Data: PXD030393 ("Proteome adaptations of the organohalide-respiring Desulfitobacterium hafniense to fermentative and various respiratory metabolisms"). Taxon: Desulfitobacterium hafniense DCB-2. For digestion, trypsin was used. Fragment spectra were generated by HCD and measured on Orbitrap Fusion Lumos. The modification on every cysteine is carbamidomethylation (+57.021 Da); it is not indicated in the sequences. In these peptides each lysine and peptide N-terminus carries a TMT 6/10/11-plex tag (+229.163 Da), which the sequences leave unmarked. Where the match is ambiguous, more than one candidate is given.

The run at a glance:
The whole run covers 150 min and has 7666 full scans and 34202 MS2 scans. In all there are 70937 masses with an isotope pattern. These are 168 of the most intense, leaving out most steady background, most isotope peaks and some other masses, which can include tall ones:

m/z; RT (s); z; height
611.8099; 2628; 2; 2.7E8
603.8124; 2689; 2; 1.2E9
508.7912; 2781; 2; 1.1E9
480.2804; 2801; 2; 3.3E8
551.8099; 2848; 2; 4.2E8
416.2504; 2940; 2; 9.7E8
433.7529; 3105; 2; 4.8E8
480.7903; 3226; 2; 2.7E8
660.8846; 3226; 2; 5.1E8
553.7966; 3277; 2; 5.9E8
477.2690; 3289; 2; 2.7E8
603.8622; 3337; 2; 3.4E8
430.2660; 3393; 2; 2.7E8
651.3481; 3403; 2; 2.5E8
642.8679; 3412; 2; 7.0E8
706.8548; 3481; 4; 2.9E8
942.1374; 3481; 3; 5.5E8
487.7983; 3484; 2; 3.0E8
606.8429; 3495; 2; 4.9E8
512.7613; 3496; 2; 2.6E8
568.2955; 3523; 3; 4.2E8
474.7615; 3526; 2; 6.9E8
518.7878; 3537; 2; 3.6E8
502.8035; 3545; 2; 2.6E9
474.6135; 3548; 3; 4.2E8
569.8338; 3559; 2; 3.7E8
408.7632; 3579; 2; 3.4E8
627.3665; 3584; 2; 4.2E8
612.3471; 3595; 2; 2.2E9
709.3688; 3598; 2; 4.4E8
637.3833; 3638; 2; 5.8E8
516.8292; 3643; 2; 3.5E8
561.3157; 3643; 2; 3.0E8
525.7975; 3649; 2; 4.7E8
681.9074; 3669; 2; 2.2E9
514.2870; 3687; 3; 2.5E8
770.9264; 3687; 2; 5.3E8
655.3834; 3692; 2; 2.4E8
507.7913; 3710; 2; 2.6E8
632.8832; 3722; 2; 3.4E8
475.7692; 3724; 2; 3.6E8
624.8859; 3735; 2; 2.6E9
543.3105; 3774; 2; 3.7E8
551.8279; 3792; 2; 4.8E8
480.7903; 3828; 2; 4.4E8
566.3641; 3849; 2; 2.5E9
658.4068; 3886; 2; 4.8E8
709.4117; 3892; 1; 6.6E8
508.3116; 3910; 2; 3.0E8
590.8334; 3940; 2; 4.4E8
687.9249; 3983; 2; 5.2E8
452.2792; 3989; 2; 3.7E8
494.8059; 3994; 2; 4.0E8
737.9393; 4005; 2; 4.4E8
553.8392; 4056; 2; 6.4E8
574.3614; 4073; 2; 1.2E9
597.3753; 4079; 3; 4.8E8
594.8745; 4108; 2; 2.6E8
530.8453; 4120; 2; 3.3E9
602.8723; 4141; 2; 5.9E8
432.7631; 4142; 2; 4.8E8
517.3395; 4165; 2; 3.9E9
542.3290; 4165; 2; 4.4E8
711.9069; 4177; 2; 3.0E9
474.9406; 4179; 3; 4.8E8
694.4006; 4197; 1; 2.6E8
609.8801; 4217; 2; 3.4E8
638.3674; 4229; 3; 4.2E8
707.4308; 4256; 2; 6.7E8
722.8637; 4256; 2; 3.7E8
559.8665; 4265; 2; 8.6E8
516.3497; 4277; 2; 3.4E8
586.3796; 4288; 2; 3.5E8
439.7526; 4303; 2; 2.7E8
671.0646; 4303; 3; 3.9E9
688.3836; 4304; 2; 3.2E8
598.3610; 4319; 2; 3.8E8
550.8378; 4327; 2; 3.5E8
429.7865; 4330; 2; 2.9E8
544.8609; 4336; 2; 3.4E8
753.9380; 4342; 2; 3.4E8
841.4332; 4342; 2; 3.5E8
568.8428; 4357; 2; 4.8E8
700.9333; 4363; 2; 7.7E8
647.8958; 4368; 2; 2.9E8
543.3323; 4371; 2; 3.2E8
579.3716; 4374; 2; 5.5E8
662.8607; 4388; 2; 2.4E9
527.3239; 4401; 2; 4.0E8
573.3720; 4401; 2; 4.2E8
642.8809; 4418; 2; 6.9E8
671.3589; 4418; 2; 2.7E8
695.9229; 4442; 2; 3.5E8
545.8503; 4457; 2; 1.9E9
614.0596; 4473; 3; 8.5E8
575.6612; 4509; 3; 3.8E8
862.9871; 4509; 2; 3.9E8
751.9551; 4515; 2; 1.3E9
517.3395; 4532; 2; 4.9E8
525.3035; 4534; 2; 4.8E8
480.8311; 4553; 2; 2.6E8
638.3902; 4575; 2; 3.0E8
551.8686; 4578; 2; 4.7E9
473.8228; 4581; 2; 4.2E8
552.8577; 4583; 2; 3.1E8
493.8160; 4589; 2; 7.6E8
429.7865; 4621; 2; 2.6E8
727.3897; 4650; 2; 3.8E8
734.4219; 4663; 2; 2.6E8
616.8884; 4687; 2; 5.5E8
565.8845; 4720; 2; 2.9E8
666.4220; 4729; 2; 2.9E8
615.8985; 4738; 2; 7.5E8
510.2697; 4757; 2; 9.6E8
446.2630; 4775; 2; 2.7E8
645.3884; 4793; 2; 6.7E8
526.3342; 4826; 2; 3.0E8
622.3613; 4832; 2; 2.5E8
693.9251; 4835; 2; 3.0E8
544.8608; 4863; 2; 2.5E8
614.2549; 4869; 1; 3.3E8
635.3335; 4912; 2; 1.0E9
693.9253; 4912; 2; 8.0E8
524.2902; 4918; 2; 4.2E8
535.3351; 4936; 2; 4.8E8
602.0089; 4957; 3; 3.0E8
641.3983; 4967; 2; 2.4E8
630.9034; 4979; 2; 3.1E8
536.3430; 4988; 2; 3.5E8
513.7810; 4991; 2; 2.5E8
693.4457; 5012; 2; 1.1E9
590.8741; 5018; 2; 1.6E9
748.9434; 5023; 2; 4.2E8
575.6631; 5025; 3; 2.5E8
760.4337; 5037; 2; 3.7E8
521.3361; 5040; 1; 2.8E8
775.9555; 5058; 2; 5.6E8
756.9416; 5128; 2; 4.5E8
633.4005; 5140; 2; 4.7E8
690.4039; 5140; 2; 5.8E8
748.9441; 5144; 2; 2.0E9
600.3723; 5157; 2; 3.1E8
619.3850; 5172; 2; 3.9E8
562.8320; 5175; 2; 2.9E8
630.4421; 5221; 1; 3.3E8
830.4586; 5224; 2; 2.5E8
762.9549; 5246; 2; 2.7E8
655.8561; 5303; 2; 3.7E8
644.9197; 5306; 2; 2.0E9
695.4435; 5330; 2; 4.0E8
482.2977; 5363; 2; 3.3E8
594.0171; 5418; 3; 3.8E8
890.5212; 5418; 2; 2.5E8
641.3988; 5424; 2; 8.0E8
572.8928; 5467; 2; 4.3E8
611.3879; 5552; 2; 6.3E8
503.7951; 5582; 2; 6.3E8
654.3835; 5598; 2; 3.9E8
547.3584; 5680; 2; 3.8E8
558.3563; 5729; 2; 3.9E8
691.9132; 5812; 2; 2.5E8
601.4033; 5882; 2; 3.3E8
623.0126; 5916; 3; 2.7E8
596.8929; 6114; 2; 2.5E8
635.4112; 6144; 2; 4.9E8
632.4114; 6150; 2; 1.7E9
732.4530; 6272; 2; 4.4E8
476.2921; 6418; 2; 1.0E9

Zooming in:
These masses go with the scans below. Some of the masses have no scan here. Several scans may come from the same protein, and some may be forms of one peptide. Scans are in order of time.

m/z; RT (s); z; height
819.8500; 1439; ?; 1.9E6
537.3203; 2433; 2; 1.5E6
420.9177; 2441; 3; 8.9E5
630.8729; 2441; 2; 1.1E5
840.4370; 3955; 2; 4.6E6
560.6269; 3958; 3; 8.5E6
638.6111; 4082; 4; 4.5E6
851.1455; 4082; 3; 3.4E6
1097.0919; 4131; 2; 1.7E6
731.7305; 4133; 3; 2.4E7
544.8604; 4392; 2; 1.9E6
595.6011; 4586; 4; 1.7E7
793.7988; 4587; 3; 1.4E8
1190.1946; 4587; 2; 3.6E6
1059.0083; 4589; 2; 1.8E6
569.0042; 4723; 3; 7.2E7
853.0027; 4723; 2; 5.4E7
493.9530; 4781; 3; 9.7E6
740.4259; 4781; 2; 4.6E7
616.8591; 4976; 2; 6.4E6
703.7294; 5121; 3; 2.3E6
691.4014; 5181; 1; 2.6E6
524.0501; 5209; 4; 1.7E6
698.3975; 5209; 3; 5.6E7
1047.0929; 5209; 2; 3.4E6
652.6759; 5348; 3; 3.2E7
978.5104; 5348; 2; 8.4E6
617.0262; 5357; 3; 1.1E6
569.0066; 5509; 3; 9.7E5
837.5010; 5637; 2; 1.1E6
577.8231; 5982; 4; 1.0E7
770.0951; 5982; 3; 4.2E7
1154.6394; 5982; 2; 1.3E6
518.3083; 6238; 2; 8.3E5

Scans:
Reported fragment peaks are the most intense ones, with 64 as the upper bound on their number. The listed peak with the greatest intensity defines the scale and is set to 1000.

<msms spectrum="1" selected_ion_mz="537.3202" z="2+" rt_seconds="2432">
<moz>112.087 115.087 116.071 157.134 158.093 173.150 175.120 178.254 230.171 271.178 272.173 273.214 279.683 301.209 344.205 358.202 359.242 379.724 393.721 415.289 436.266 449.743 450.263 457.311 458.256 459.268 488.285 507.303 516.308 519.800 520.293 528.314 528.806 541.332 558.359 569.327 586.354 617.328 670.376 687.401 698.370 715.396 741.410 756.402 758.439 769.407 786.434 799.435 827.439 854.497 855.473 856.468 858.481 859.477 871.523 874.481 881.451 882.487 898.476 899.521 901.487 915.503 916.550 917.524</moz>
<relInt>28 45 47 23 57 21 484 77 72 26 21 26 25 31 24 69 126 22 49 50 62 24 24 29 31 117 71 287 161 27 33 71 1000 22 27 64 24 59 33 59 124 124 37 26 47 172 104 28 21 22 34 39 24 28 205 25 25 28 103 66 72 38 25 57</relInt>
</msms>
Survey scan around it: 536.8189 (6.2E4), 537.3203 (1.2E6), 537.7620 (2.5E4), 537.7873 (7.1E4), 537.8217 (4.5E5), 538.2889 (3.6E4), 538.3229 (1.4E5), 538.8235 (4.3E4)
Top candidate: AREEAIR
Estimated probability: 99%
Protein: Polyribonucleotide nucleotidyltransferase (pnp, B8FR00)
Fragment ions:
y1: 175.120
y3: 359.242
y4: 488.285
y5: 617.328
b1: 301.209
b2: 457.311
b3: 586.354
b4: 715.396
b4²⁺: 358.202
b5: 786.434
b5²⁺: 393.721
b6: 899.521
b6²⁺: 450.263
y1-NH3: 158.093
y2-NH3: 271.178
y6-NH3: 756.402
b3-NH3: 569.327
b4-NH3: 698.370
b5-NH3: 769.407
b6-NH3: 882.487
a1: 273.214
a3: 558.359
a4: 687.401
a5: 758.439
a6: 871.523
precursor-H2O²⁺: 528.314
precursor-NH3²⁺: 528.806
Imm-R-NH3: 112.087
whole tag: 230.171

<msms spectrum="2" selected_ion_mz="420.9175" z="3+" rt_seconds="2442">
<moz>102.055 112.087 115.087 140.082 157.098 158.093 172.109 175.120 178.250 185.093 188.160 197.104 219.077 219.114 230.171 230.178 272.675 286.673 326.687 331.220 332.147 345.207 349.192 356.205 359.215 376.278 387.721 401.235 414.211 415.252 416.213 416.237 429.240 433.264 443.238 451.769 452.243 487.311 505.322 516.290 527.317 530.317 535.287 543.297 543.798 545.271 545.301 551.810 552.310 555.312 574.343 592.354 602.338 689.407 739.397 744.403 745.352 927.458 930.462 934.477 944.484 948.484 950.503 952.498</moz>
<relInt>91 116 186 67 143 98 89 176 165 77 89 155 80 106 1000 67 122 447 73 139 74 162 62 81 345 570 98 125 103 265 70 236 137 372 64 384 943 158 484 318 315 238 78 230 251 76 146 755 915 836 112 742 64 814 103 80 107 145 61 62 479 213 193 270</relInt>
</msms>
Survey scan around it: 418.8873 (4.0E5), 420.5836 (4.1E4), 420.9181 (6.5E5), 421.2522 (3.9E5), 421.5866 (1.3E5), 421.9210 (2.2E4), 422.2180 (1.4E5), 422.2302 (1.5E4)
Top candidate: EGRPSEK
Estimated probability: 99%
Protein: Polyribonucleotide nucleotidyltransferase (pnp, B8FR00)
Fragment ions:
y1: 376.278
y2: 505.322
y3: 592.354
y4: 689.407
y4²⁺: 345.207
y6²⁺: 451.769
b1: 359.215
b2: 416.237
b3²⁺: 286.673
b6²⁺: 443.238
y2-H2O: 487.311
y3-H2O: 574.343
b3-NH3: 555.312
b4-NH3²⁺: 326.687
b5-NH3: 739.397
a1: 331.220
Imm-E: 102.055
Imm-R-NH3: 112.087
whole tag: 230.171

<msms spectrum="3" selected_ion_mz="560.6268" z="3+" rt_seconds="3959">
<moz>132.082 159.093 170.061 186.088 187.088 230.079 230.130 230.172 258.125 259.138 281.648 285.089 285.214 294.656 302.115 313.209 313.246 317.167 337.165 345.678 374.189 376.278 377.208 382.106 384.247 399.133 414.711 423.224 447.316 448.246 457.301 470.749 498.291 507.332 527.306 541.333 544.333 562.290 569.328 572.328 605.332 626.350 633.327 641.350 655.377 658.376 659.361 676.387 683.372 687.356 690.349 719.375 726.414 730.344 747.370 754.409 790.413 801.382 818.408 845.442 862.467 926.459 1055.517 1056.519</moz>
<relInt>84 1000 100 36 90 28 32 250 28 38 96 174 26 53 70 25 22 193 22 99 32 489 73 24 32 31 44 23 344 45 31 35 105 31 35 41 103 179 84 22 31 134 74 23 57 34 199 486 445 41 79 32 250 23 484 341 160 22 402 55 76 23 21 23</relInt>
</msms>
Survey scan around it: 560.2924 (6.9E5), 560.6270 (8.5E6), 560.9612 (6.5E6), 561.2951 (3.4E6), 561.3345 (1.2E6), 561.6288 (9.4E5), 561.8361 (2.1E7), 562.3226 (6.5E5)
Top candidate: M(ox)ANAGGAWDNAK
Estimated probability: 99%
Protein: Putative K(+)-stimulated pyrophosphate-energized sodium pump (hppA, B8FXV7)
Fragment ions:
y1: 376.278
y2: 447.316
y4: 676.387
y5: 862.467
b1: 377.208
b2: 448.246
b3: 562.290
b4: 633.327
b5: 690.349
b6: 747.370
b7: 818.408
y3-NH3: 544.333
y4-H2O: 658.376
y4-NH3: 659.361
y5-NH3: 845.442
y5-NH3²⁺: 423.224
b2-CH4SO: 384.247
b3-CH4SO: 498.291
b4-CH4SO: 569.328
b5-CH4SO: 626.350
b6-CH4SO: 683.372
b6-NH3: 730.344
b7-CH4SO: 754.409
b7-NH3: 801.382
b9-CH4SO: 1055.517
a4: 605.332
a6: 719.375
a7: 790.413
internal AN: 186.088
internal DN: 230.079
internal AW-CO: 230.130
internal AW: 258.125
internal WD: 302.115
Imm-W: 159.093
whole tag: 230.172
b9-CH4SO+i: 1056.519

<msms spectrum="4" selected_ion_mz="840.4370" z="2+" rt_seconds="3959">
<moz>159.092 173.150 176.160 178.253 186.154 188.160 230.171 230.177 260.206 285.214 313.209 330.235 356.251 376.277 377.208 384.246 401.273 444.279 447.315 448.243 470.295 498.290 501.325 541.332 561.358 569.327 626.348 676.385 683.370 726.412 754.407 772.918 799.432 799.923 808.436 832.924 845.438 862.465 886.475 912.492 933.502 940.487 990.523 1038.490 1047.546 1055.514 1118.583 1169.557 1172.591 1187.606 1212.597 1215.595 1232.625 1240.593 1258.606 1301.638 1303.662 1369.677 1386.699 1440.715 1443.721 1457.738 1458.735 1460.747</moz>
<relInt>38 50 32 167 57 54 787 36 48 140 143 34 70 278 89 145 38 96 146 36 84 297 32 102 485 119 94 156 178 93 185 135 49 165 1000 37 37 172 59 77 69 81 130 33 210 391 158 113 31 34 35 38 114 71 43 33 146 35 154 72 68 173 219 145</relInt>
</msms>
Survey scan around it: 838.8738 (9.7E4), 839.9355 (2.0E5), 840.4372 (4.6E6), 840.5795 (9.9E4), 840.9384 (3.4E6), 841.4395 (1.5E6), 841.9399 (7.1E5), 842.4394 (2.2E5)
The same neutral mass as scan 3, at another charge and at about the same time. Shared peaks include scan 3's b1, b2, y1, y2, y4 and y5.
Top candidate: M(ox)ANAGGAWDNAK
Estimated probability: 99%
Protein: Putative K(+)-stimulated pyrophosphate-energized sodium pump (hppA, B8FXV7)
Fragment ions:
y1: 376.277
y2: 447.315
y3: 561.358
y4: 676.385
y5: 862.465
y6: 933.502
y7: 990.523
y8: 1047.546
y9: 1118.583
y10: 1232.625
y11: 1303.662
b1: 377.208
b2: 448.243
y5-NH3: 845.438
y10-NH3: 1215.595
b2-CH4SO: 384.246
b3-CH4SO: 498.290
b4-CH4SO: 569.327
b5-CH4SO: 626.348
b6-CH4SO: 683.370
b7-CH4SO: 754.407
b8-CH4SO: 940.487
b9-CH4SO: 1055.514
b10-CH4SO: 1169.557
b11-CH4SO: 1240.593
precursor-CH4SO²⁺: 808.436
Imm-W: 159.092
whole tag: 230.171

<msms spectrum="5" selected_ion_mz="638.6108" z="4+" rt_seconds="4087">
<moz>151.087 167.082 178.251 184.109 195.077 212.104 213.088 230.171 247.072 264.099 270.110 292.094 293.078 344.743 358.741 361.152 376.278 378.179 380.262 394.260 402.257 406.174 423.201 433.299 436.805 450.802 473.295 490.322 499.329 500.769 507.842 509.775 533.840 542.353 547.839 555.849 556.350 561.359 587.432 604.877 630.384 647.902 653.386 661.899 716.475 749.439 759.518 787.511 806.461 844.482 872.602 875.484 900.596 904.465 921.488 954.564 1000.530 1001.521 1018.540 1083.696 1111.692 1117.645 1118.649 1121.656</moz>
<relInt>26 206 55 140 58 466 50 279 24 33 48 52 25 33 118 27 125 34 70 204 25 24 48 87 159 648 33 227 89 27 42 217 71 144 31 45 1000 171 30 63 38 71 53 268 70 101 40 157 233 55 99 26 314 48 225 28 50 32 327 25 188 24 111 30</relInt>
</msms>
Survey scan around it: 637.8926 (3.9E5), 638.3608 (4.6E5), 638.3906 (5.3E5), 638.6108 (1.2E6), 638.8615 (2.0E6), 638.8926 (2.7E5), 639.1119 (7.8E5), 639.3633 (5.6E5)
Top candidate: KEALPNPNPNPN(deam)GSTANK
Estimated probability: 99%
Protein: Polyribonucleotide nucleotidyltransferase (pnp, B8FR00)
Fragment ions:
y1: 376.278
y2: 490.322
y3: 561.359
y5: 749.439
y6: 806.461
y7: 921.488
y8: 1018.540
y8²⁺: 509.775
b1: 587.432
b2: 716.475
b2²⁺: 358.741
b3: 787.511
b3²⁺: 394.260
b4: 900.596
b4²⁺: 450.802
b5²⁺: 499.329
b6: 1111.692
b6²⁺: 556.350
b7²⁺: 604.877
b8²⁺: 661.899
y2-NH3: 473.295
y7-NH3: 904.465
y8-H2O: 1000.530
y8-NH3: 1001.521
y8-H2O²⁺: 500.769
b6-NH3²⁺: 547.839
b8-NH3²⁺: 653.386
a3: 759.518
a4: 872.602
a6: 1083.696
internal PN-CO: 184.109
internal PN: 212.104
internal PN(deam): 213.088
internal PN(deam)G: 270.110
internal PNPN: 423.201
whole tag: 230.171

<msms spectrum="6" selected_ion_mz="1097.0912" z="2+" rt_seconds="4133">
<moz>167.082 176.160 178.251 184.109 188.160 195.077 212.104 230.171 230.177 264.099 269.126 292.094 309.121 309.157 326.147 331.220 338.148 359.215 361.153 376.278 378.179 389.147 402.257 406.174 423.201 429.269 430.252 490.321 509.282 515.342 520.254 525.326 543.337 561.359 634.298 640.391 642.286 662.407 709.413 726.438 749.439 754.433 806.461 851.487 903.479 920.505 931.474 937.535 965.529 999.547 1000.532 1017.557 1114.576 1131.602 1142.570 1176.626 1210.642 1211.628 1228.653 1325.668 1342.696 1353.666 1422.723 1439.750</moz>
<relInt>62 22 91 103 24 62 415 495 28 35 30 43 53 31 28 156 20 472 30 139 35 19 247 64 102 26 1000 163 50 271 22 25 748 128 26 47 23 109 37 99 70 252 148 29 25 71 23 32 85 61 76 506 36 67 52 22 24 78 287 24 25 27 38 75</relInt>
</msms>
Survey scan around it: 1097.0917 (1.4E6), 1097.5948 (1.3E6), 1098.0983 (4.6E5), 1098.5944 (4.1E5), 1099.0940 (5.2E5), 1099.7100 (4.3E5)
Against scan 5, the neutral mass is about 358.25 Da lighter. Shared peaks include that scan's y1, y2, y3, y5 and y6.
Top candidate: EALPNPNPNPNGSTANK
Estimated probability: 99%
Protein: Polyribonucleotide nucleotidyltransferase (pnp, B8FR00)
Fragment ions:
y1: 376.278
y2: 490.321
y3: 561.359
y4: 662.407
y5: 749.439
y6: 806.461
y7: 920.505
y8: 1017.557
y8²⁺: 509.282
y9: 1131.602
y10: 1228.653
y11: 1342.696
y12: 1439.750
b1: 359.215
b2: 430.252
b3: 543.337
b4: 640.391
b5: 754.433
b6: 851.487
b7: 965.529
b9: 1176.626
y7-NH3: 903.479
y8-H2O: 999.547
y8-NH3: 1000.532
y9-NH3: 1114.576
y10-H2O: 1210.642
y10-NH3: 1211.628
y11-NH3: 1325.668
y12-NH3: 1422.723
b3-H2O: 525.326
a1: 331.220
a2: 402.257
a3: 515.342
a5: 726.438
a7: 937.535
internal PN-CO: 184.109
internal PN: 212.104
internal PNG: 269.126
internal PNP: 309.157
internal NPN: 326.147
internal PNPN: 423.201
internal PNPNP: 520.254
internal PNPNPN: 634.298
whole tag: 230.171

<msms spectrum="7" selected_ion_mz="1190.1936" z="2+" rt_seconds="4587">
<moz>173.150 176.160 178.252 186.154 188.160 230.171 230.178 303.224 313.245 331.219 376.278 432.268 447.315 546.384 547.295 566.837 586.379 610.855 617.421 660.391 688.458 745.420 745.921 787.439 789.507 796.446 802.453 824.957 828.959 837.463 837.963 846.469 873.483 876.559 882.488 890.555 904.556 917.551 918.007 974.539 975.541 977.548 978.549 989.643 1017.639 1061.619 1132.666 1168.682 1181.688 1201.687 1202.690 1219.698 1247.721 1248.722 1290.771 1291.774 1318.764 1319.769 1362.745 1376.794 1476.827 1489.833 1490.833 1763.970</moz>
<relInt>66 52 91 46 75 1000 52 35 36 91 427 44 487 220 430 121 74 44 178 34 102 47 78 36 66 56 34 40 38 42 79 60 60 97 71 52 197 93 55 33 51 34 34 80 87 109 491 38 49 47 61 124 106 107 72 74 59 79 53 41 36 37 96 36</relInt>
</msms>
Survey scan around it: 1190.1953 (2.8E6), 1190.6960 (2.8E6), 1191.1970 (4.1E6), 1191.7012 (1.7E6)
Top candidate: TTDKLDSVGNTTAAVAK
Estimated probability: 99%
Protein: Putative K(+)-stimulated pyrophosphate-energized sodium pump (hppA, B8FXV7)
Fragment ions:
y1: 376.278
y2: 447.315
y3: 546.384
y4: 617.421
y5: 688.458
y6: 789.507
y7: 890.555
y9: 1061.619
y11: 1247.721
y12: 1362.745
b1: 331.219
b2: 432.268
b3: 547.295
b4: 904.556
b5: 1017.639
b6: 1132.666
b7: 1219.698
b8: 1318.764
b10: 1489.833
b10²⁺: 745.420
b12²⁺: 846.469
b7-H2O: 1201.687
b12-H2O²⁺: 837.463
a1: 303.224
a4: 876.559
a5: 989.643
a8: 1290.771
precursor-NH3²⁺: 1181.688
internal DKL: 586.379
whole tag: 230.171
b10²⁺+i: 745.921
b12-H2O²⁺+i: 837.963
b7-H2O+i: 1202.690
y11+i: 1248.722
a8+i: 1291.774
b8+i: 1319.769

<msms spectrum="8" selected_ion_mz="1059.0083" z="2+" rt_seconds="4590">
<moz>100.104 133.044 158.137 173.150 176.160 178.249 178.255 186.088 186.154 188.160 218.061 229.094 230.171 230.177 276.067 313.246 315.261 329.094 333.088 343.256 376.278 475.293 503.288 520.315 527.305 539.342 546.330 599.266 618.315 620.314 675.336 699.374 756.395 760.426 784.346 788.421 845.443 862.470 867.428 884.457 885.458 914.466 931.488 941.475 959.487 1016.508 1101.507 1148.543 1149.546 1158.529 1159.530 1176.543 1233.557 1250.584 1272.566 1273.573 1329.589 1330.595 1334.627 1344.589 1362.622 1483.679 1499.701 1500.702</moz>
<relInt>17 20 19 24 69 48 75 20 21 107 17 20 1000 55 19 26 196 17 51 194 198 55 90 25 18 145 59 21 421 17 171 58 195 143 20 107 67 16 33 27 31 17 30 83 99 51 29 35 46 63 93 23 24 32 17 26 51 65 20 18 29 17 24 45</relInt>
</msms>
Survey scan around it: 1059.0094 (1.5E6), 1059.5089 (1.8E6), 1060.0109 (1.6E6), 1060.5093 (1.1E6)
Top candidate: LCDGLGNGCGQGCYK
Estimated probability: 99%
Protein: UPF0251 protein Dhaf_1981 (Dhaf_1981, B8FRA6) (or a close relative)
Fragment ions:
y1: 376.278
y2: 539.342
y3: 699.374
y4: 756.395
y5: 884.457
y6: 941.475
y7: 1101.507
y8: 1158.529
y9: 1272.566
y10: 1329.589
y12: 1499.701
b1: 343.256
b2: 503.288
b3: 618.315
b4: 675.336
b5: 788.421
b6: 845.443
b7: 959.487
b8: 1016.508
b9: 1176.543
b10: 1233.557
y5-NH3: 867.428
b11-NH3: 1344.589
a1: 315.261
a2: 475.293
a5: 760.426
a7: 931.488
a9: 1148.543
internal GQ: 186.088
internal GC: 218.061
internal GNG: 229.094
internal CD: 276.067
internal CDG: 333.088
Imm-C(cam): 133.044
whole tag: 230.171
a9+i: 1149.546
y9+i: 1273.573
y10+i: 1330.595

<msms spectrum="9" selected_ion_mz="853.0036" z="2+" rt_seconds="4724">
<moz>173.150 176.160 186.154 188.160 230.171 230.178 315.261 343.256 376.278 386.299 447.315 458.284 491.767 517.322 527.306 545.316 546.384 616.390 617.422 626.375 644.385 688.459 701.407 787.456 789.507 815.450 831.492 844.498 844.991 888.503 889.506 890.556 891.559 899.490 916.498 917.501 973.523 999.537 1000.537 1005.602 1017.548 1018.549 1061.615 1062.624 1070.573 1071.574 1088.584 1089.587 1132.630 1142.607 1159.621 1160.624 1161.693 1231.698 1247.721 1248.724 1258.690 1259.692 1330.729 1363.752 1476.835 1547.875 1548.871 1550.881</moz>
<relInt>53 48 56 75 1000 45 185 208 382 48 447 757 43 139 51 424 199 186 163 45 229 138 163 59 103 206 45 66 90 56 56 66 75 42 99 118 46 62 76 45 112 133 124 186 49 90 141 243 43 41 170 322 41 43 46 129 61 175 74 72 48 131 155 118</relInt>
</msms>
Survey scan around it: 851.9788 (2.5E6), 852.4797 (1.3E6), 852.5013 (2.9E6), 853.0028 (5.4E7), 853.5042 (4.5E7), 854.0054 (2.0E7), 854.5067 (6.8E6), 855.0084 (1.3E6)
Compared with scan 7, this peptide measures about 674.38 Da lighter. Shared peaks include that scan's y2, y3, y4, y5, y6, y7, y9 and y11. Moved by the same mass: scan 7's b5 to 343.256 (b1 here), b6 to 458.284 (b2 here), b7 to 545.316 (b3 here), b8 to 644.385 (b4 here), b10 to 815.450 (b6 here).
Top candidate: LDSVGNTTAAVAK
Estimated probability: 99%
Protein: Putative K(+)-stimulated pyrophosphate-energized sodium pump (hppA, B8FXV7)
Fragment ions:
y1: 376.278
y2: 447.315
y3: 546.384
y4: 617.422
y5: 688.459
y6: 789.507
y7: 890.556
y9: 1061.615
y11: 1247.721
b1: 343.256
b2: 458.284
b3: 545.316
b4: 644.385
b5: 701.407
b6: 815.450
b7: 916.498
b8: 1017.548
b9: 1088.584
b10: 1159.621
b11: 1258.690
b3-H2O: 527.306
b4-H2O: 626.375
b8-H2O: 999.537
b9-H2O: 1070.573
a1: 315.261
a3: 517.322
a4: 616.390
a6: 787.456
a7: 888.503
precursor-NH3²⁺: 844.498
whole tag: 230.171
a7+i: 889.506
y7+i: 891.559
b8-H2O+i: 1000.537
b8+i: 1018.549

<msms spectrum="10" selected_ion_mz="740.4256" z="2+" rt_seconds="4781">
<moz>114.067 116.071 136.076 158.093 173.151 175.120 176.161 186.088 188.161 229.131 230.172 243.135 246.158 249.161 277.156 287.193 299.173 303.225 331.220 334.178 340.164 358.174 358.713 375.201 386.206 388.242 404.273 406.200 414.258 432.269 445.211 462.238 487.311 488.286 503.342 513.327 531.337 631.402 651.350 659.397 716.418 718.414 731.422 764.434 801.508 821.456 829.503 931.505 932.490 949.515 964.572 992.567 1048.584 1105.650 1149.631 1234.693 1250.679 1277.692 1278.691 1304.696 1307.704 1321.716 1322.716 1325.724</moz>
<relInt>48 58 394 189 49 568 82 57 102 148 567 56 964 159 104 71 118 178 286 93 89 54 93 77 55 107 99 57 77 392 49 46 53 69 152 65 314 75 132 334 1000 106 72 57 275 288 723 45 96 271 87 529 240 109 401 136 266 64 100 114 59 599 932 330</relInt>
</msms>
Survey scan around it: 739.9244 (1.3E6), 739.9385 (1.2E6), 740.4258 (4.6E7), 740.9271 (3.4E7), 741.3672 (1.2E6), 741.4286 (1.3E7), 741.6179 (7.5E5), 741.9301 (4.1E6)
Top candidate: TTVQGIYIEAR
Estimated probability: 99%
Protein: UPF0251 protein Dhaf_1981 (Dhaf_1981, B8FRA6) (or a close relative)
Fragment ions:
y1: 175.120
y2: 246.158
y3: 375.201
y4: 488.286
y5: 651.350
y6: 764.434
y7: 821.456
y8: 949.515
y9: 1048.584
y10: 1149.631
b1: 331.220
b2: 432.269
b3: 531.337
b4: 659.397
b5: 716.418
b6: 829.503
b7: 992.567
b8: 1105.650
b9: 1234.693
y1-NH3: 158.093
y2-NH3: 229.131
y3-NH3: 358.174
y8-H2O: 931.505
y8-NH3: 932.490
b2-H2O: 414.258
b3-H2O: 513.327
a1: 303.225
a2: 404.273
a3: 503.342
a4: 631.402
a6: 801.508
a7: 964.572
precursor-H2O²⁺: 731.422
internal QG: 186.088
internal IE: 243.135
internal IY-CO: 249.161
internal IY: 277.156
internal QGI: 299.173
internal GIY: 334.178
internal TVQG: 386.206
internal YIE: 406.200
internal QGIY: 462.238
Imm-Y: 136.076
whole tag: 230.172

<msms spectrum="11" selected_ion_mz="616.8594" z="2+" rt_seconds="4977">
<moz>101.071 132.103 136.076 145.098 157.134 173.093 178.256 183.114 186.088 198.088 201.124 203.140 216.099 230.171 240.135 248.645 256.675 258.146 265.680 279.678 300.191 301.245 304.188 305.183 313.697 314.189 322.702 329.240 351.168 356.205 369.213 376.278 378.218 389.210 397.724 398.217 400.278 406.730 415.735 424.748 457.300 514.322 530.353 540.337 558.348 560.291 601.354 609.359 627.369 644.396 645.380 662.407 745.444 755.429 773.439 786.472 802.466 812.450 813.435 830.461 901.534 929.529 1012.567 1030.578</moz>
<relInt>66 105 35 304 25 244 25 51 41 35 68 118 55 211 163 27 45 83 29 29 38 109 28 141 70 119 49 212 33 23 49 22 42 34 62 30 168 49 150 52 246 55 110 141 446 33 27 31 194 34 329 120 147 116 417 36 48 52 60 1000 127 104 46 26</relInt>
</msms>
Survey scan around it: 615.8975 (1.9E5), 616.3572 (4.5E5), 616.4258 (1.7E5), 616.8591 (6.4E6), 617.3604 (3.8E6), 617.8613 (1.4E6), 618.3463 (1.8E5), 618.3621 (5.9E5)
Top candidate: VAGTSQGVTAL
Estimated probability: 99%
Protein: Polyribonucleotide nucleotidyltransferase (pnp, B8FR00)
Fragment ions:
y1: 132.103
y2: 203.140
y3: 304.188
b1: 329.240
b2: 400.278
b3: 457.300
b4: 558.348
b5: 645.380
b6: 773.439
b7: 830.461
b8: 929.529
b9: 1030.578
b4-H2O: 540.337
b5-H2O: 627.369
b6-H2O: 755.429
b7-H2O: 812.450
b7-NH3: 813.435
b9-H2O: 1012.567
a1: 301.245
a4: 530.353
a6: 745.444
a7: 802.466
a8: 901.534
internal TA-CO: 145.098
internal TA: 173.093
internal VT-H2O: 183.114
internal QG: 186.088
internal SQ-H2O: 198.088
internal VT: 201.124
internal SQ: 216.099
internal GVT-H2O: 240.135
internal GVT: 258.146
Imm-Q: 101.071
whole tag: 230.171

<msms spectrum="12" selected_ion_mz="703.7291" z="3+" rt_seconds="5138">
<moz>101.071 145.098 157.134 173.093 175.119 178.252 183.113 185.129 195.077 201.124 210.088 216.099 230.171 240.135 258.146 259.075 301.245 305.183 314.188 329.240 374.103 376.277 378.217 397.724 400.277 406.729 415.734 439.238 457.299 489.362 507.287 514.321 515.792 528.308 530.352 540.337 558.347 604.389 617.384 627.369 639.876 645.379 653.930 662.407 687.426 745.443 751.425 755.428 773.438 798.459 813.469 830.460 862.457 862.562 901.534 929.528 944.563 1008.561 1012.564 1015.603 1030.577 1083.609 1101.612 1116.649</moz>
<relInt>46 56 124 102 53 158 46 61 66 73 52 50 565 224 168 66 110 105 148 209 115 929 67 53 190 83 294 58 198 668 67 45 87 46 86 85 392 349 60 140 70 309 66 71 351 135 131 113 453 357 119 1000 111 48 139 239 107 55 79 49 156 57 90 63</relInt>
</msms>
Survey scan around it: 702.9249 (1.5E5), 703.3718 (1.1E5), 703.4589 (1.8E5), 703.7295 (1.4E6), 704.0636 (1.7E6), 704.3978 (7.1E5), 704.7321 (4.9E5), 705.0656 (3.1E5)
Relative to scan 11, this peptide measures about 876.46 Da heavier. Recurring here: scan 11's b2, b3, b4, b5, b6, b7, b8 and b9. Shifted by that mass: that scan's y1 to 1008.561 (y6 here).
Top candidate: VAGTSQGVTALQM(diox)DIK
Estimated probability: 90%
Protein: Polyribonucleotide nucleotidyltransferase (pnp, B8FR00)
Fragment ions:
y1: 376.277
y2: 489.362
y3: 604.389
y6: 1008.561
b1: 329.240
b2: 400.277
b3: 457.299
b4: 558.347
b5: 645.379
b6: 773.438
b7: 830.460
b8: 929.528
b9: 1030.577
b10: 1101.612
y5-H2O²⁺: 439.238
b4-H2O: 540.337
b5-H2O: 627.369
b6-H2O: 755.428
b9-H2O: 1012.564
b10-H2O: 1083.609
a1: 301.245
a4: 530.352
a5: 617.384
a6: 745.443
a8: 901.534
internal TA-CO: 145.098
internal AL-CO: 157.134
internal TA: 173.093
internal VT-H2O: 183.113
internal AL: 185.129
internal VT: 201.124
internal SQ: 216.099
internal GVT-H2O: 240.135
internal GVT: 258.146
Imm-Q: 101.071
whole tag: 230.171

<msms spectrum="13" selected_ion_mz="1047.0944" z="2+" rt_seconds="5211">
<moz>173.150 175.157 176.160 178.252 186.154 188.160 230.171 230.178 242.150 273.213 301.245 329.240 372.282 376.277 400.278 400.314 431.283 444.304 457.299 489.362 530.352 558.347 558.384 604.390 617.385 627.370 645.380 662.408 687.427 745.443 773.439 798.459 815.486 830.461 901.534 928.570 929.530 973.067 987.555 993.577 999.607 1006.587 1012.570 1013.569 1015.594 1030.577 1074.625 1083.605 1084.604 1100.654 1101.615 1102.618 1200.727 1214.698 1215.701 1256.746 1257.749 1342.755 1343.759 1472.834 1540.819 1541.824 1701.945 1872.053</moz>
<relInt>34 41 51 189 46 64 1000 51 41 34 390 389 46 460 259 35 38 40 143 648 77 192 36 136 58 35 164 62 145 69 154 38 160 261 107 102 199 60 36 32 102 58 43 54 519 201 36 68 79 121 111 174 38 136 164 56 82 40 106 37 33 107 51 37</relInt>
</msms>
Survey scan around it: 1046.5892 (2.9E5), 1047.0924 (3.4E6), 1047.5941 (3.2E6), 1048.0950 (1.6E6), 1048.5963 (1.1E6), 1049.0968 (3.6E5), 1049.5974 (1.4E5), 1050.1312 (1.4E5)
Relative to scan 12, the neutral mass is about 15.99 Da lighter. The peaks in common include that scan's b6, b7, b8, b9, b10, y1, y2 and y3.
Top candidate: VAGTSQGVTALQM(ox)DIK
Estimated probability: 99%
Protein: Polyribonucleotide nucleotidyltransferase (pnp, B8FR00)
Fragment ions:
y1: 376.277
y2: 489.362
y3: 604.390
b1: 329.240
b2: 400.278
b3: 457.299
b4: 558.347
b5: 645.380
b6: 773.439
b7: 830.461
b8: 929.530
b9: 1030.577
b10: 1101.615
b11: 1214.698
b12: 1342.755
y4-CH4SO: 687.427
y5-CH4SO: 815.486
y6-CH4SO: 928.570
y7-CH4SO: 999.607
y8-CH4SO: 1100.654
y10-CH4SO: 1256.746
b5-H2O: 627.370
b9-H2O: 1012.570
b10-H2O: 1083.605
b14-CH4SO: 1540.819
a1: 301.245
a2: 372.282
a4: 530.352
a5: 617.385
a6: 745.443
a8: 901.534
internal LQ: 242.150
whole tag: 230.171
b9-H2O+i: 1013.569
b10-H2O+i: 1084.604
b11+i: 1215.701
y10-CH4SO+i: 1257.749

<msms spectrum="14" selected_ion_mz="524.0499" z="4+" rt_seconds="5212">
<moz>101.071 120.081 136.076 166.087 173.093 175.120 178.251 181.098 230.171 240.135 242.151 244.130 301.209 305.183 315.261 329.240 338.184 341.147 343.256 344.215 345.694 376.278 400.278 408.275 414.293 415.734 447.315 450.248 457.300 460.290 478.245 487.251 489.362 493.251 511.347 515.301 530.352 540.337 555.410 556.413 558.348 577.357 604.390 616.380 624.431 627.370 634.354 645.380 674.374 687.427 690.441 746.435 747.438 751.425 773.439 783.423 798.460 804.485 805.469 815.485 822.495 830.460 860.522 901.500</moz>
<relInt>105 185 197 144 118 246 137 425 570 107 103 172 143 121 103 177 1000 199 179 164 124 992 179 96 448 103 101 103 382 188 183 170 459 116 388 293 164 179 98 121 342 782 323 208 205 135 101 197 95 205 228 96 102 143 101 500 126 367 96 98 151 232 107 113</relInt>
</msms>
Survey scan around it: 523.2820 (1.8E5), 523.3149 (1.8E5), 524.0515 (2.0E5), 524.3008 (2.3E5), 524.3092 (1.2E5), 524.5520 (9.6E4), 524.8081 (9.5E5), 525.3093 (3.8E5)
The same neutral mass as scan 13, in a different charge state and at about the same time. Shared peaks include scan 13's b3, b4, b5, b6, b7, y1, y2 and y3.
Top candidate: VAGTSQGVTALQM(ox)DIK
Estimated probability: 99%
Protein: Polyribonucleotide nucleotidyltransferase (pnp, B8FR00)
Fragment ions:
y1: 376.278
y2: 489.362
y3: 604.390
y4: 751.425
b1: 329.240
b2: 400.278
b3: 457.300
b4: 558.348
b5: 645.380
b6: 773.439
b7: 830.460
y4-CH4SO: 687.427
y5-CH4SO: 815.485
b4-H2O: 540.337
b5-H2O: 627.370
a4: 530.352
Imm-Q: 101.071
whole tag: 230.171

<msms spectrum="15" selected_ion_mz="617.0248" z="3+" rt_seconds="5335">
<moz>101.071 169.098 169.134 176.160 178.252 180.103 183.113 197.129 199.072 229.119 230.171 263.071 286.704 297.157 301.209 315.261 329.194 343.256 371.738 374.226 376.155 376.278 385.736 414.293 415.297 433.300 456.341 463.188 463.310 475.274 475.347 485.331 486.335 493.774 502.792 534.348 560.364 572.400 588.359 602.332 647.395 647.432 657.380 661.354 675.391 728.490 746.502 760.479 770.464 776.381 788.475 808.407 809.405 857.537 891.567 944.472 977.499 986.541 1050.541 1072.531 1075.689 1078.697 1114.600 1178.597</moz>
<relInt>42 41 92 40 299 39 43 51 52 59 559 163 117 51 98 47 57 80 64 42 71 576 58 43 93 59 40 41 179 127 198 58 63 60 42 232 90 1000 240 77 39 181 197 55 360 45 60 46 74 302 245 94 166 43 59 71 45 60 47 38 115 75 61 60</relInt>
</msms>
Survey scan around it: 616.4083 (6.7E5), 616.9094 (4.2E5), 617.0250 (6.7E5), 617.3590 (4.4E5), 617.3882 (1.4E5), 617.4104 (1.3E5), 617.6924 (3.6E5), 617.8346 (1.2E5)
Top candidate: GSTLSLM(ox)DAGVPVK
Estimated probability: 99%
Protein: Polyribonucleotide nucleotidyltransferase (pnp, B8FR00)
Fragment ions:
y1: 376.278
y2: 475.347
y3: 572.400
y3²⁺: 286.704
y5: 728.490
b2: 374.226
b3: 475.274
b4: 588.359
b5: 675.391
b6: 788.475
b8: 1050.541
b10: 1178.597
b5-H2O: 657.380
b6-H2O: 770.464
b8-CH4SO: 986.541
b10-CH4SO: 1114.600
a4: 560.364
a5: 647.395
a6: 760.479
internal VP-CO: 169.134
internal VP: 197.129
internal M(ox)D: 263.071
internal LM(ox)D: 376.155
internal SLM(ox)D: 463.188
whole tag: 230.171

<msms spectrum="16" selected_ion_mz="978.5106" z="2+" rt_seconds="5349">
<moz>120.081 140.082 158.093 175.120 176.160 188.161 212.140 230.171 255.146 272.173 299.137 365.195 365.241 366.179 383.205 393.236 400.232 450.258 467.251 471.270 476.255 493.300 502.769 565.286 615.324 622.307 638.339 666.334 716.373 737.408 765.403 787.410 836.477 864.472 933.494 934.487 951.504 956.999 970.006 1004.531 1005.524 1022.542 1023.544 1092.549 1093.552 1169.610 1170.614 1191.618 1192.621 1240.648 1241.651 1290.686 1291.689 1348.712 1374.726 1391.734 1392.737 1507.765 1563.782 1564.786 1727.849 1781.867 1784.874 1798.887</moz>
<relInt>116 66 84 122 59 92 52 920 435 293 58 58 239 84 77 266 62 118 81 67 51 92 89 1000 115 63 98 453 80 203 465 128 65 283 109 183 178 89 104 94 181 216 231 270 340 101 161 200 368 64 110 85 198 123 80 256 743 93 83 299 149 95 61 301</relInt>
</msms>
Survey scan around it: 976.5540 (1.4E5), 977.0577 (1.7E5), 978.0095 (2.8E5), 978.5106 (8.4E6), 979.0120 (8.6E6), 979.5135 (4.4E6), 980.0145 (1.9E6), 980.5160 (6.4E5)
Top candidate: YGDTVVSAFATGSAQPR
Estimated probability: 99%
Protein: Polyribonucleotide nucleotidyltransferase (pnp, B8FR00)
Fragment ions:
y1: 175.120
y2: 272.173
y3: 400.232
y4: 471.270
y6: 615.324
y7: 716.373
y8: 787.410
y9: 934.487
y10: 1005.524
y11: 1092.549
y12: 1191.618
y13: 1290.686
y14: 1391.734
y16: 1563.782
b1: 393.236
b2: 450.258
b3: 565.286
b4: 666.334
b5: 765.403
b6: 864.472
b7: 951.504
b8: 1022.542
b9: 1169.610
b10: 1240.648
y1-NH3: 158.093
y2-NH3: 255.146
y3-NH3: 383.205
b7-H2O: 933.494
b8-H2O: 1004.531
a1: 365.241
a4: 638.339
a5: 737.408
a6: 836.477
Imm-F: 120.081
whole tag: 230.171
b8+i: 1023.544
y11+i: 1093.552

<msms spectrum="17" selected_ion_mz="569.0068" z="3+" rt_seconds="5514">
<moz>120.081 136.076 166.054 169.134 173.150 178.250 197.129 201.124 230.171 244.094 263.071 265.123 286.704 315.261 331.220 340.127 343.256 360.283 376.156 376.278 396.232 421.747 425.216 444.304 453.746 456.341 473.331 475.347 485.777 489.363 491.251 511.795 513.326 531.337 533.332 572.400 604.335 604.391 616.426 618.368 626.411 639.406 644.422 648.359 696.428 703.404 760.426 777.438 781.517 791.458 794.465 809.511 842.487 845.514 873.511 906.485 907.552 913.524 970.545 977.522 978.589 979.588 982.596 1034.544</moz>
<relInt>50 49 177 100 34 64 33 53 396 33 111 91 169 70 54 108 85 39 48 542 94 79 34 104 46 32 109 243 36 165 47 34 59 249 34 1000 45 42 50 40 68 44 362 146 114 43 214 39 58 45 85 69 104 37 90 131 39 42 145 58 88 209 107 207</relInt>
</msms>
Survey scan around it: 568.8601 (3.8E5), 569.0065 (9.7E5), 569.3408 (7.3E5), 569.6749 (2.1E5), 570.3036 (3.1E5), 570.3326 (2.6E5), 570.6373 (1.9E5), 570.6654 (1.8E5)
Relative to scan 15, the neutral mass is about 144.05 Da lighter. Recurring here: that scan's y1, y2, y3 and y3²⁺. Moved by the same mass: scan 15's b3 to 331.220 (b1 here), b4 to 444.304 (b2 here), b5 to 531.337 (b3 here), b6 to 644.422 (b4 here), b8 to 906.485 (b6 here).
Top candidate: TLSLM(ox)DAGVPVK
Estimated probability: 99%
Protein: Polyribonucleotide nucleotidyltransferase (pnp, B8FR00)
Fragment ions:
y1: 376.278
y2: 475.347
y3: 572.400
y3²⁺: 286.704
b1: 331.220
b2: 444.304
b3: 531.337
b4: 644.422
b5: 791.458
b6: 906.485
b7: 977.522
b8: 1034.544
b3-H2O: 513.326
b4-H2O: 626.411
b6-CH4SO: 842.487
b7-CH4SO: 913.524
b8-CH4SO: 970.545
a4: 616.426
internal VP-CO: 169.134
internal VP: 197.129
internal LS: 201.124
internal DAG: 244.094
internal M(ox)D: 263.071
internal LM(ox)D: 376.156
whole tag: 230.171

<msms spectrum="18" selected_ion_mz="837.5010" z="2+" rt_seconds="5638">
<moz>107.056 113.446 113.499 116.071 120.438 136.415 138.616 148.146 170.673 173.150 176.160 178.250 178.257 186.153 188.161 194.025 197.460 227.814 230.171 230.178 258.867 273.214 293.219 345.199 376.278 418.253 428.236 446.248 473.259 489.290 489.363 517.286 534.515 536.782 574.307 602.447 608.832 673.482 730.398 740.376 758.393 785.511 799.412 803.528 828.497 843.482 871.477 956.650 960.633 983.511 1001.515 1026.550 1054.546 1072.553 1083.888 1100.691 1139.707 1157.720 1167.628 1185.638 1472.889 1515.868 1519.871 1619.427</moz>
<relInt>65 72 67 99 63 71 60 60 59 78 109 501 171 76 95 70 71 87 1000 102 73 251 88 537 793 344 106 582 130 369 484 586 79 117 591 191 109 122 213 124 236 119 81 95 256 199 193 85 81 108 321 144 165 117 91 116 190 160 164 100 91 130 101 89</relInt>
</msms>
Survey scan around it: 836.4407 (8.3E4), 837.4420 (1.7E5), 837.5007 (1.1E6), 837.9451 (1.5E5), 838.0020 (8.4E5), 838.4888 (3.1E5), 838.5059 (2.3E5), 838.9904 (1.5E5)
Top candidate: no reliable match

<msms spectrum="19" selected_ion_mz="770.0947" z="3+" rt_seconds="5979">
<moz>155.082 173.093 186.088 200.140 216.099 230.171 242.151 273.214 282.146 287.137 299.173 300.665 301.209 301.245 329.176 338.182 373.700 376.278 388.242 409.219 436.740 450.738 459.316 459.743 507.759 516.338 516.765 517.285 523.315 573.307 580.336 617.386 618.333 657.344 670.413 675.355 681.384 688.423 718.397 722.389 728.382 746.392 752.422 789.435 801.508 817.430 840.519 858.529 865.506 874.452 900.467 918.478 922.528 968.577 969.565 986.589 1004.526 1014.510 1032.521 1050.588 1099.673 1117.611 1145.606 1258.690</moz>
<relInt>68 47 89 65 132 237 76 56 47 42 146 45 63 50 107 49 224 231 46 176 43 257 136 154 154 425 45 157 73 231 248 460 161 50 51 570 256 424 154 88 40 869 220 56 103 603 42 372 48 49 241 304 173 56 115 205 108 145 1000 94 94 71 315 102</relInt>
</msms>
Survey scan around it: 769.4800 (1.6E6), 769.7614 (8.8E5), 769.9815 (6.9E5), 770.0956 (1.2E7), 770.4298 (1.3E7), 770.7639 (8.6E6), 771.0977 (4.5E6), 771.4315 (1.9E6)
Top candidate: ASETGAATNIIQGLATGM(ox)K
Estimated probability: 99%
Protein: Putative K(+)-stimulated pyrophosphate-energized sodium pump (hppA, B8FXV7)
Fragment ions:
y1: 376.278
y2: 523.315
y3: 580.336
y4: 681.384
y5: 752.422
y6: 865.506
y7: 922.528
y8: 1050.588
b1: 301.209
b2: 388.242
b3: 517.285
b4: 618.333
b5: 675.355
b6: 746.392
b7: 817.430
b8: 918.478
b9: 1032.521
b10: 1145.606
b11: 1258.690
y2-CH4SO: 459.316
y3-CH4SO: 516.338
y4-CH4SO: 617.386
y5-CH4SO: 688.423
y6-CH4SO: 801.508
y7-CH4SO: 858.529
y8-CH4SO: 986.589
y9-CH4SO: 1099.673
b5-H2O: 657.344
b6-H2O: 728.382
b8-H2O: 900.467
b9-H2O: 1014.510
a1: 273.214
a6: 718.397
a7: 789.435
a9: 1004.526
a10: 1117.611
internal AT-H2O: 155.082
internal AT: 173.093
internal QG: 186.088
internal TN: 216.099
internal IQ: 242.151
internal ATN: 287.137
internal IQG: 299.173
whole tag: 230.171

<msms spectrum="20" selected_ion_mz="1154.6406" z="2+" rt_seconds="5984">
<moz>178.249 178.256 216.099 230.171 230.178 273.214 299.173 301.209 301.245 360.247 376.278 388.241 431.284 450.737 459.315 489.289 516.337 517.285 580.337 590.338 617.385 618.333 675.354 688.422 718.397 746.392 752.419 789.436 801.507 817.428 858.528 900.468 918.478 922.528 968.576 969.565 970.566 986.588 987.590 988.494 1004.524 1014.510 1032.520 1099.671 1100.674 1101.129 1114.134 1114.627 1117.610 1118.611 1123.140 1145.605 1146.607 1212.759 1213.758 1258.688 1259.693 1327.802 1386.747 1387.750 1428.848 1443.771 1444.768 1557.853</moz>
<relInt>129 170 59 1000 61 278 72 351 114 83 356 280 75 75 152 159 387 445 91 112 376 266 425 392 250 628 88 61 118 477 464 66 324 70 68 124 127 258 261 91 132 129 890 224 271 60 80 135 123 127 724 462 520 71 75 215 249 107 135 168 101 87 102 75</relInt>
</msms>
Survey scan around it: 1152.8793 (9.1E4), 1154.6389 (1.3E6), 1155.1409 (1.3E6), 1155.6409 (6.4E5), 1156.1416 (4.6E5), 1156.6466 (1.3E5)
Same neutral mass as scan 19, at another charge and at about the same time. Recurring here: scan 19's b8, b9, b10, b11, y1, y3, y5 and y7.
Top candidate: ASETGAATNIIQGLATGM(ox)K
Estimated probability: 99%
Protein: Putative K(+)-stimulated pyrophosphate-energized sodium pump (hppA, B8FXV7)
Fragment ions:
y1: 376.278
y3: 580.337
y5: 752.419
y7: 922.528
b1: 301.209
b2: 388.241
b3: 517.285
b4: 618.333
b5: 675.354
b6: 746.392
b7: 817.428
b8: 918.478
b9: 1032.520
b10: 1145.605
b11: 1258.688
b12: 1386.747
b13: 1443.771
y2-CH4SO: 459.315
y3-CH4SO: 516.337
y4-CH4SO: 617.385
y5-CH4SO: 688.422
y6-CH4SO: 801.507
y7-CH4SO: 858.528
y8-CH4SO: 986.588
y9-CH4SO: 1099.671
y10-CH4SO: 1212.759
b8-H2O: 900.468
b9-H2O: 1014.510
a1: 273.214
a2: 360.247
a3: 489.289
a4: 590.338
a6: 718.397
a7: 789.436
a9: 1004.524
a10: 1117.610
internal TN: 216.099
internal IQG: 299.173
whole tag: 230.171
y8-CH4SO+i: 987.590
y9-CH4SO+i: 1100.674
a10+i: 1118.611
b10+i: 1146.607
y10-CH4SO+i: 1213.758
b11+i: 1259.693
b12+i: 1387.750
b13+i: 1444.768

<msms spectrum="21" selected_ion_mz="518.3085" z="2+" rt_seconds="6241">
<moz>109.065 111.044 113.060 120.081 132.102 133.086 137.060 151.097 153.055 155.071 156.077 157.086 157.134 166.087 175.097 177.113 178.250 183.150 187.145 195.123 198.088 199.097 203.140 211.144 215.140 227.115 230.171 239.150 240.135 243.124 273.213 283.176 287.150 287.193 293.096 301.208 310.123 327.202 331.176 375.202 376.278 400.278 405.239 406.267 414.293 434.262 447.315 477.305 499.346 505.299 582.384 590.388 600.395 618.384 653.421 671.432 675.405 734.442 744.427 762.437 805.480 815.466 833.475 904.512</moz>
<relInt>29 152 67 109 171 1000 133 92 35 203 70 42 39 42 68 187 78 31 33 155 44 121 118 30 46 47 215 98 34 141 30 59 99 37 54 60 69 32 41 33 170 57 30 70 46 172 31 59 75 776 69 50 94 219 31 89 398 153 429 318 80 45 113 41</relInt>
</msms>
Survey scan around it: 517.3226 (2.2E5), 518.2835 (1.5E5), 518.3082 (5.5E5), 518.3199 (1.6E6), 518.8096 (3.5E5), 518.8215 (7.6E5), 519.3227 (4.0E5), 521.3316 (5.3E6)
Top candidate: GFAIGSAAL
Estimated probability: 99%
Protein: Putative K(+)-stimulated pyrophosphate-energized sodium pump (hppA, B8FXV7)
Fragment ions:
y1: 132.102
y2: 203.140
b1: 287.193
b2: 434.262
b3: 505.299
b4: 618.384
b5: 675.405
b6: 762.437
b7: 833.475
b8: 904.512
b6-H2O: 744.427
b7-H2O: 815.466
a2: 406.267
a3: 477.305
a4: 590.388
a6: 734.442
a7: 805.480
Imm-F: 120.081
whole tag: 230.171

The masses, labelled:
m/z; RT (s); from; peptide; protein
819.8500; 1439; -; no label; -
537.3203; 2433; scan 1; AREEAIR; pnp
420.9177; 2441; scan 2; EGRPSEK; pnp
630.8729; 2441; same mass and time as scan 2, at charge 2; EGRPSEK; pnp
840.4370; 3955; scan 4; M(ox)ANAGGAWDNAK; hppA
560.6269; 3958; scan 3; M(ox)ANAGGAWDNAK; hppA
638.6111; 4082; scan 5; KEALPNPNPNPN(deam)GSTANK; pnp
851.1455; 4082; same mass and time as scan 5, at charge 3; KEALPNPNPNPN(deam)GSTANK; pnp
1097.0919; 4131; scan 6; EALPNPNPNPNGSTANK; pnp
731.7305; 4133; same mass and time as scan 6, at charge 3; EALPNPNPNPNGSTANK; pnp
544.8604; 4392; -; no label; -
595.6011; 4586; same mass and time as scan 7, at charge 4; TTDKLDSVGNTTAAVAK; hppA
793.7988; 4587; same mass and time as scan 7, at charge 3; TTDKLDSVGNTTAAVAK; hppA
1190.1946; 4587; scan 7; TTDKLDSVGNTTAAVAK; hppA
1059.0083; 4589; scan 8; LCDGLGNGCGQGCYK; Dhaf_1981 (or a close relative)
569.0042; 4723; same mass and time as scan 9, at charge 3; LDSVGNTTAAVAK; hppA
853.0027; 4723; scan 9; LDSVGNTTAAVAK; hppA
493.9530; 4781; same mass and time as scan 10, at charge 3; TTVQGIYIEAR; Dhaf_1981 (or a close relative)
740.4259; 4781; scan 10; TTVQGIYIEAR; Dhaf_1981 (or a close relative)
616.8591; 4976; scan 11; VAGTSQGVTAL; pnp
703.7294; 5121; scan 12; VAGTSQGVTALQM(diox)DIK; pnp
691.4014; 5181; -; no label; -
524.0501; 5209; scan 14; VAGTSQGVTALQM(ox)DIK; pnp
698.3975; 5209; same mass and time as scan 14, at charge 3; VAGTSQGVTALQM(ox)DIK; pnp
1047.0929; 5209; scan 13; VAGTSQGVTALQM(ox)DIK; pnp
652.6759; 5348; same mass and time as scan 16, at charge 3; YGDTVVSAFATGSAQPR; pnp
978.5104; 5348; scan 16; YGDTVVSAFATGSAQPR; pnp
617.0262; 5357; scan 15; GSTLSLM(ox)DAGVPVK; pnp
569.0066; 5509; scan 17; TLSLM(ox)DAGVPVK; pnp
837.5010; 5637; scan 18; no label; -
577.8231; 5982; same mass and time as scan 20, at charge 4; ASETGAATNIIQGLATGM(ox)K; hppA
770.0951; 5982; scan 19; ASETGAATNIIQGLATGM(ox)K; hppA
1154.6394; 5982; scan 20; ASETGAATNIIQGLATGM(ox)K; hppA
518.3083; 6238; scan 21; GFAIGSAAL; hppA

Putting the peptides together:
- Scans 1, 2, 5, 6, 11, 12, 13, 14, 15, 16 and 17: 9 peptides of Polyribonucleotide nucleotidyltransferase (pnp, B8FR00). These scans cover residues 36-52, 82-88, 271-277, 450-463, 500-515 and 701-718 of its 723 residues.
- Scans 3, 4, 7, 9, 19, 20 and 21: 5 peptides of Putative K(+)-stimulated pyrophosphate-energized sodium pump (hppA, B8FXV7). These scans cover residues 360-378, 446-471 and 604-615 of its 671 residues.
- Scans 8 and 10: 2 peptides of UPF0251 protein Dhaf_1981 (Dhaf_1981, B8FRA6). These scans cover residues 64-74 and 96-110 of its 125 residues. Each could also come from a close relative.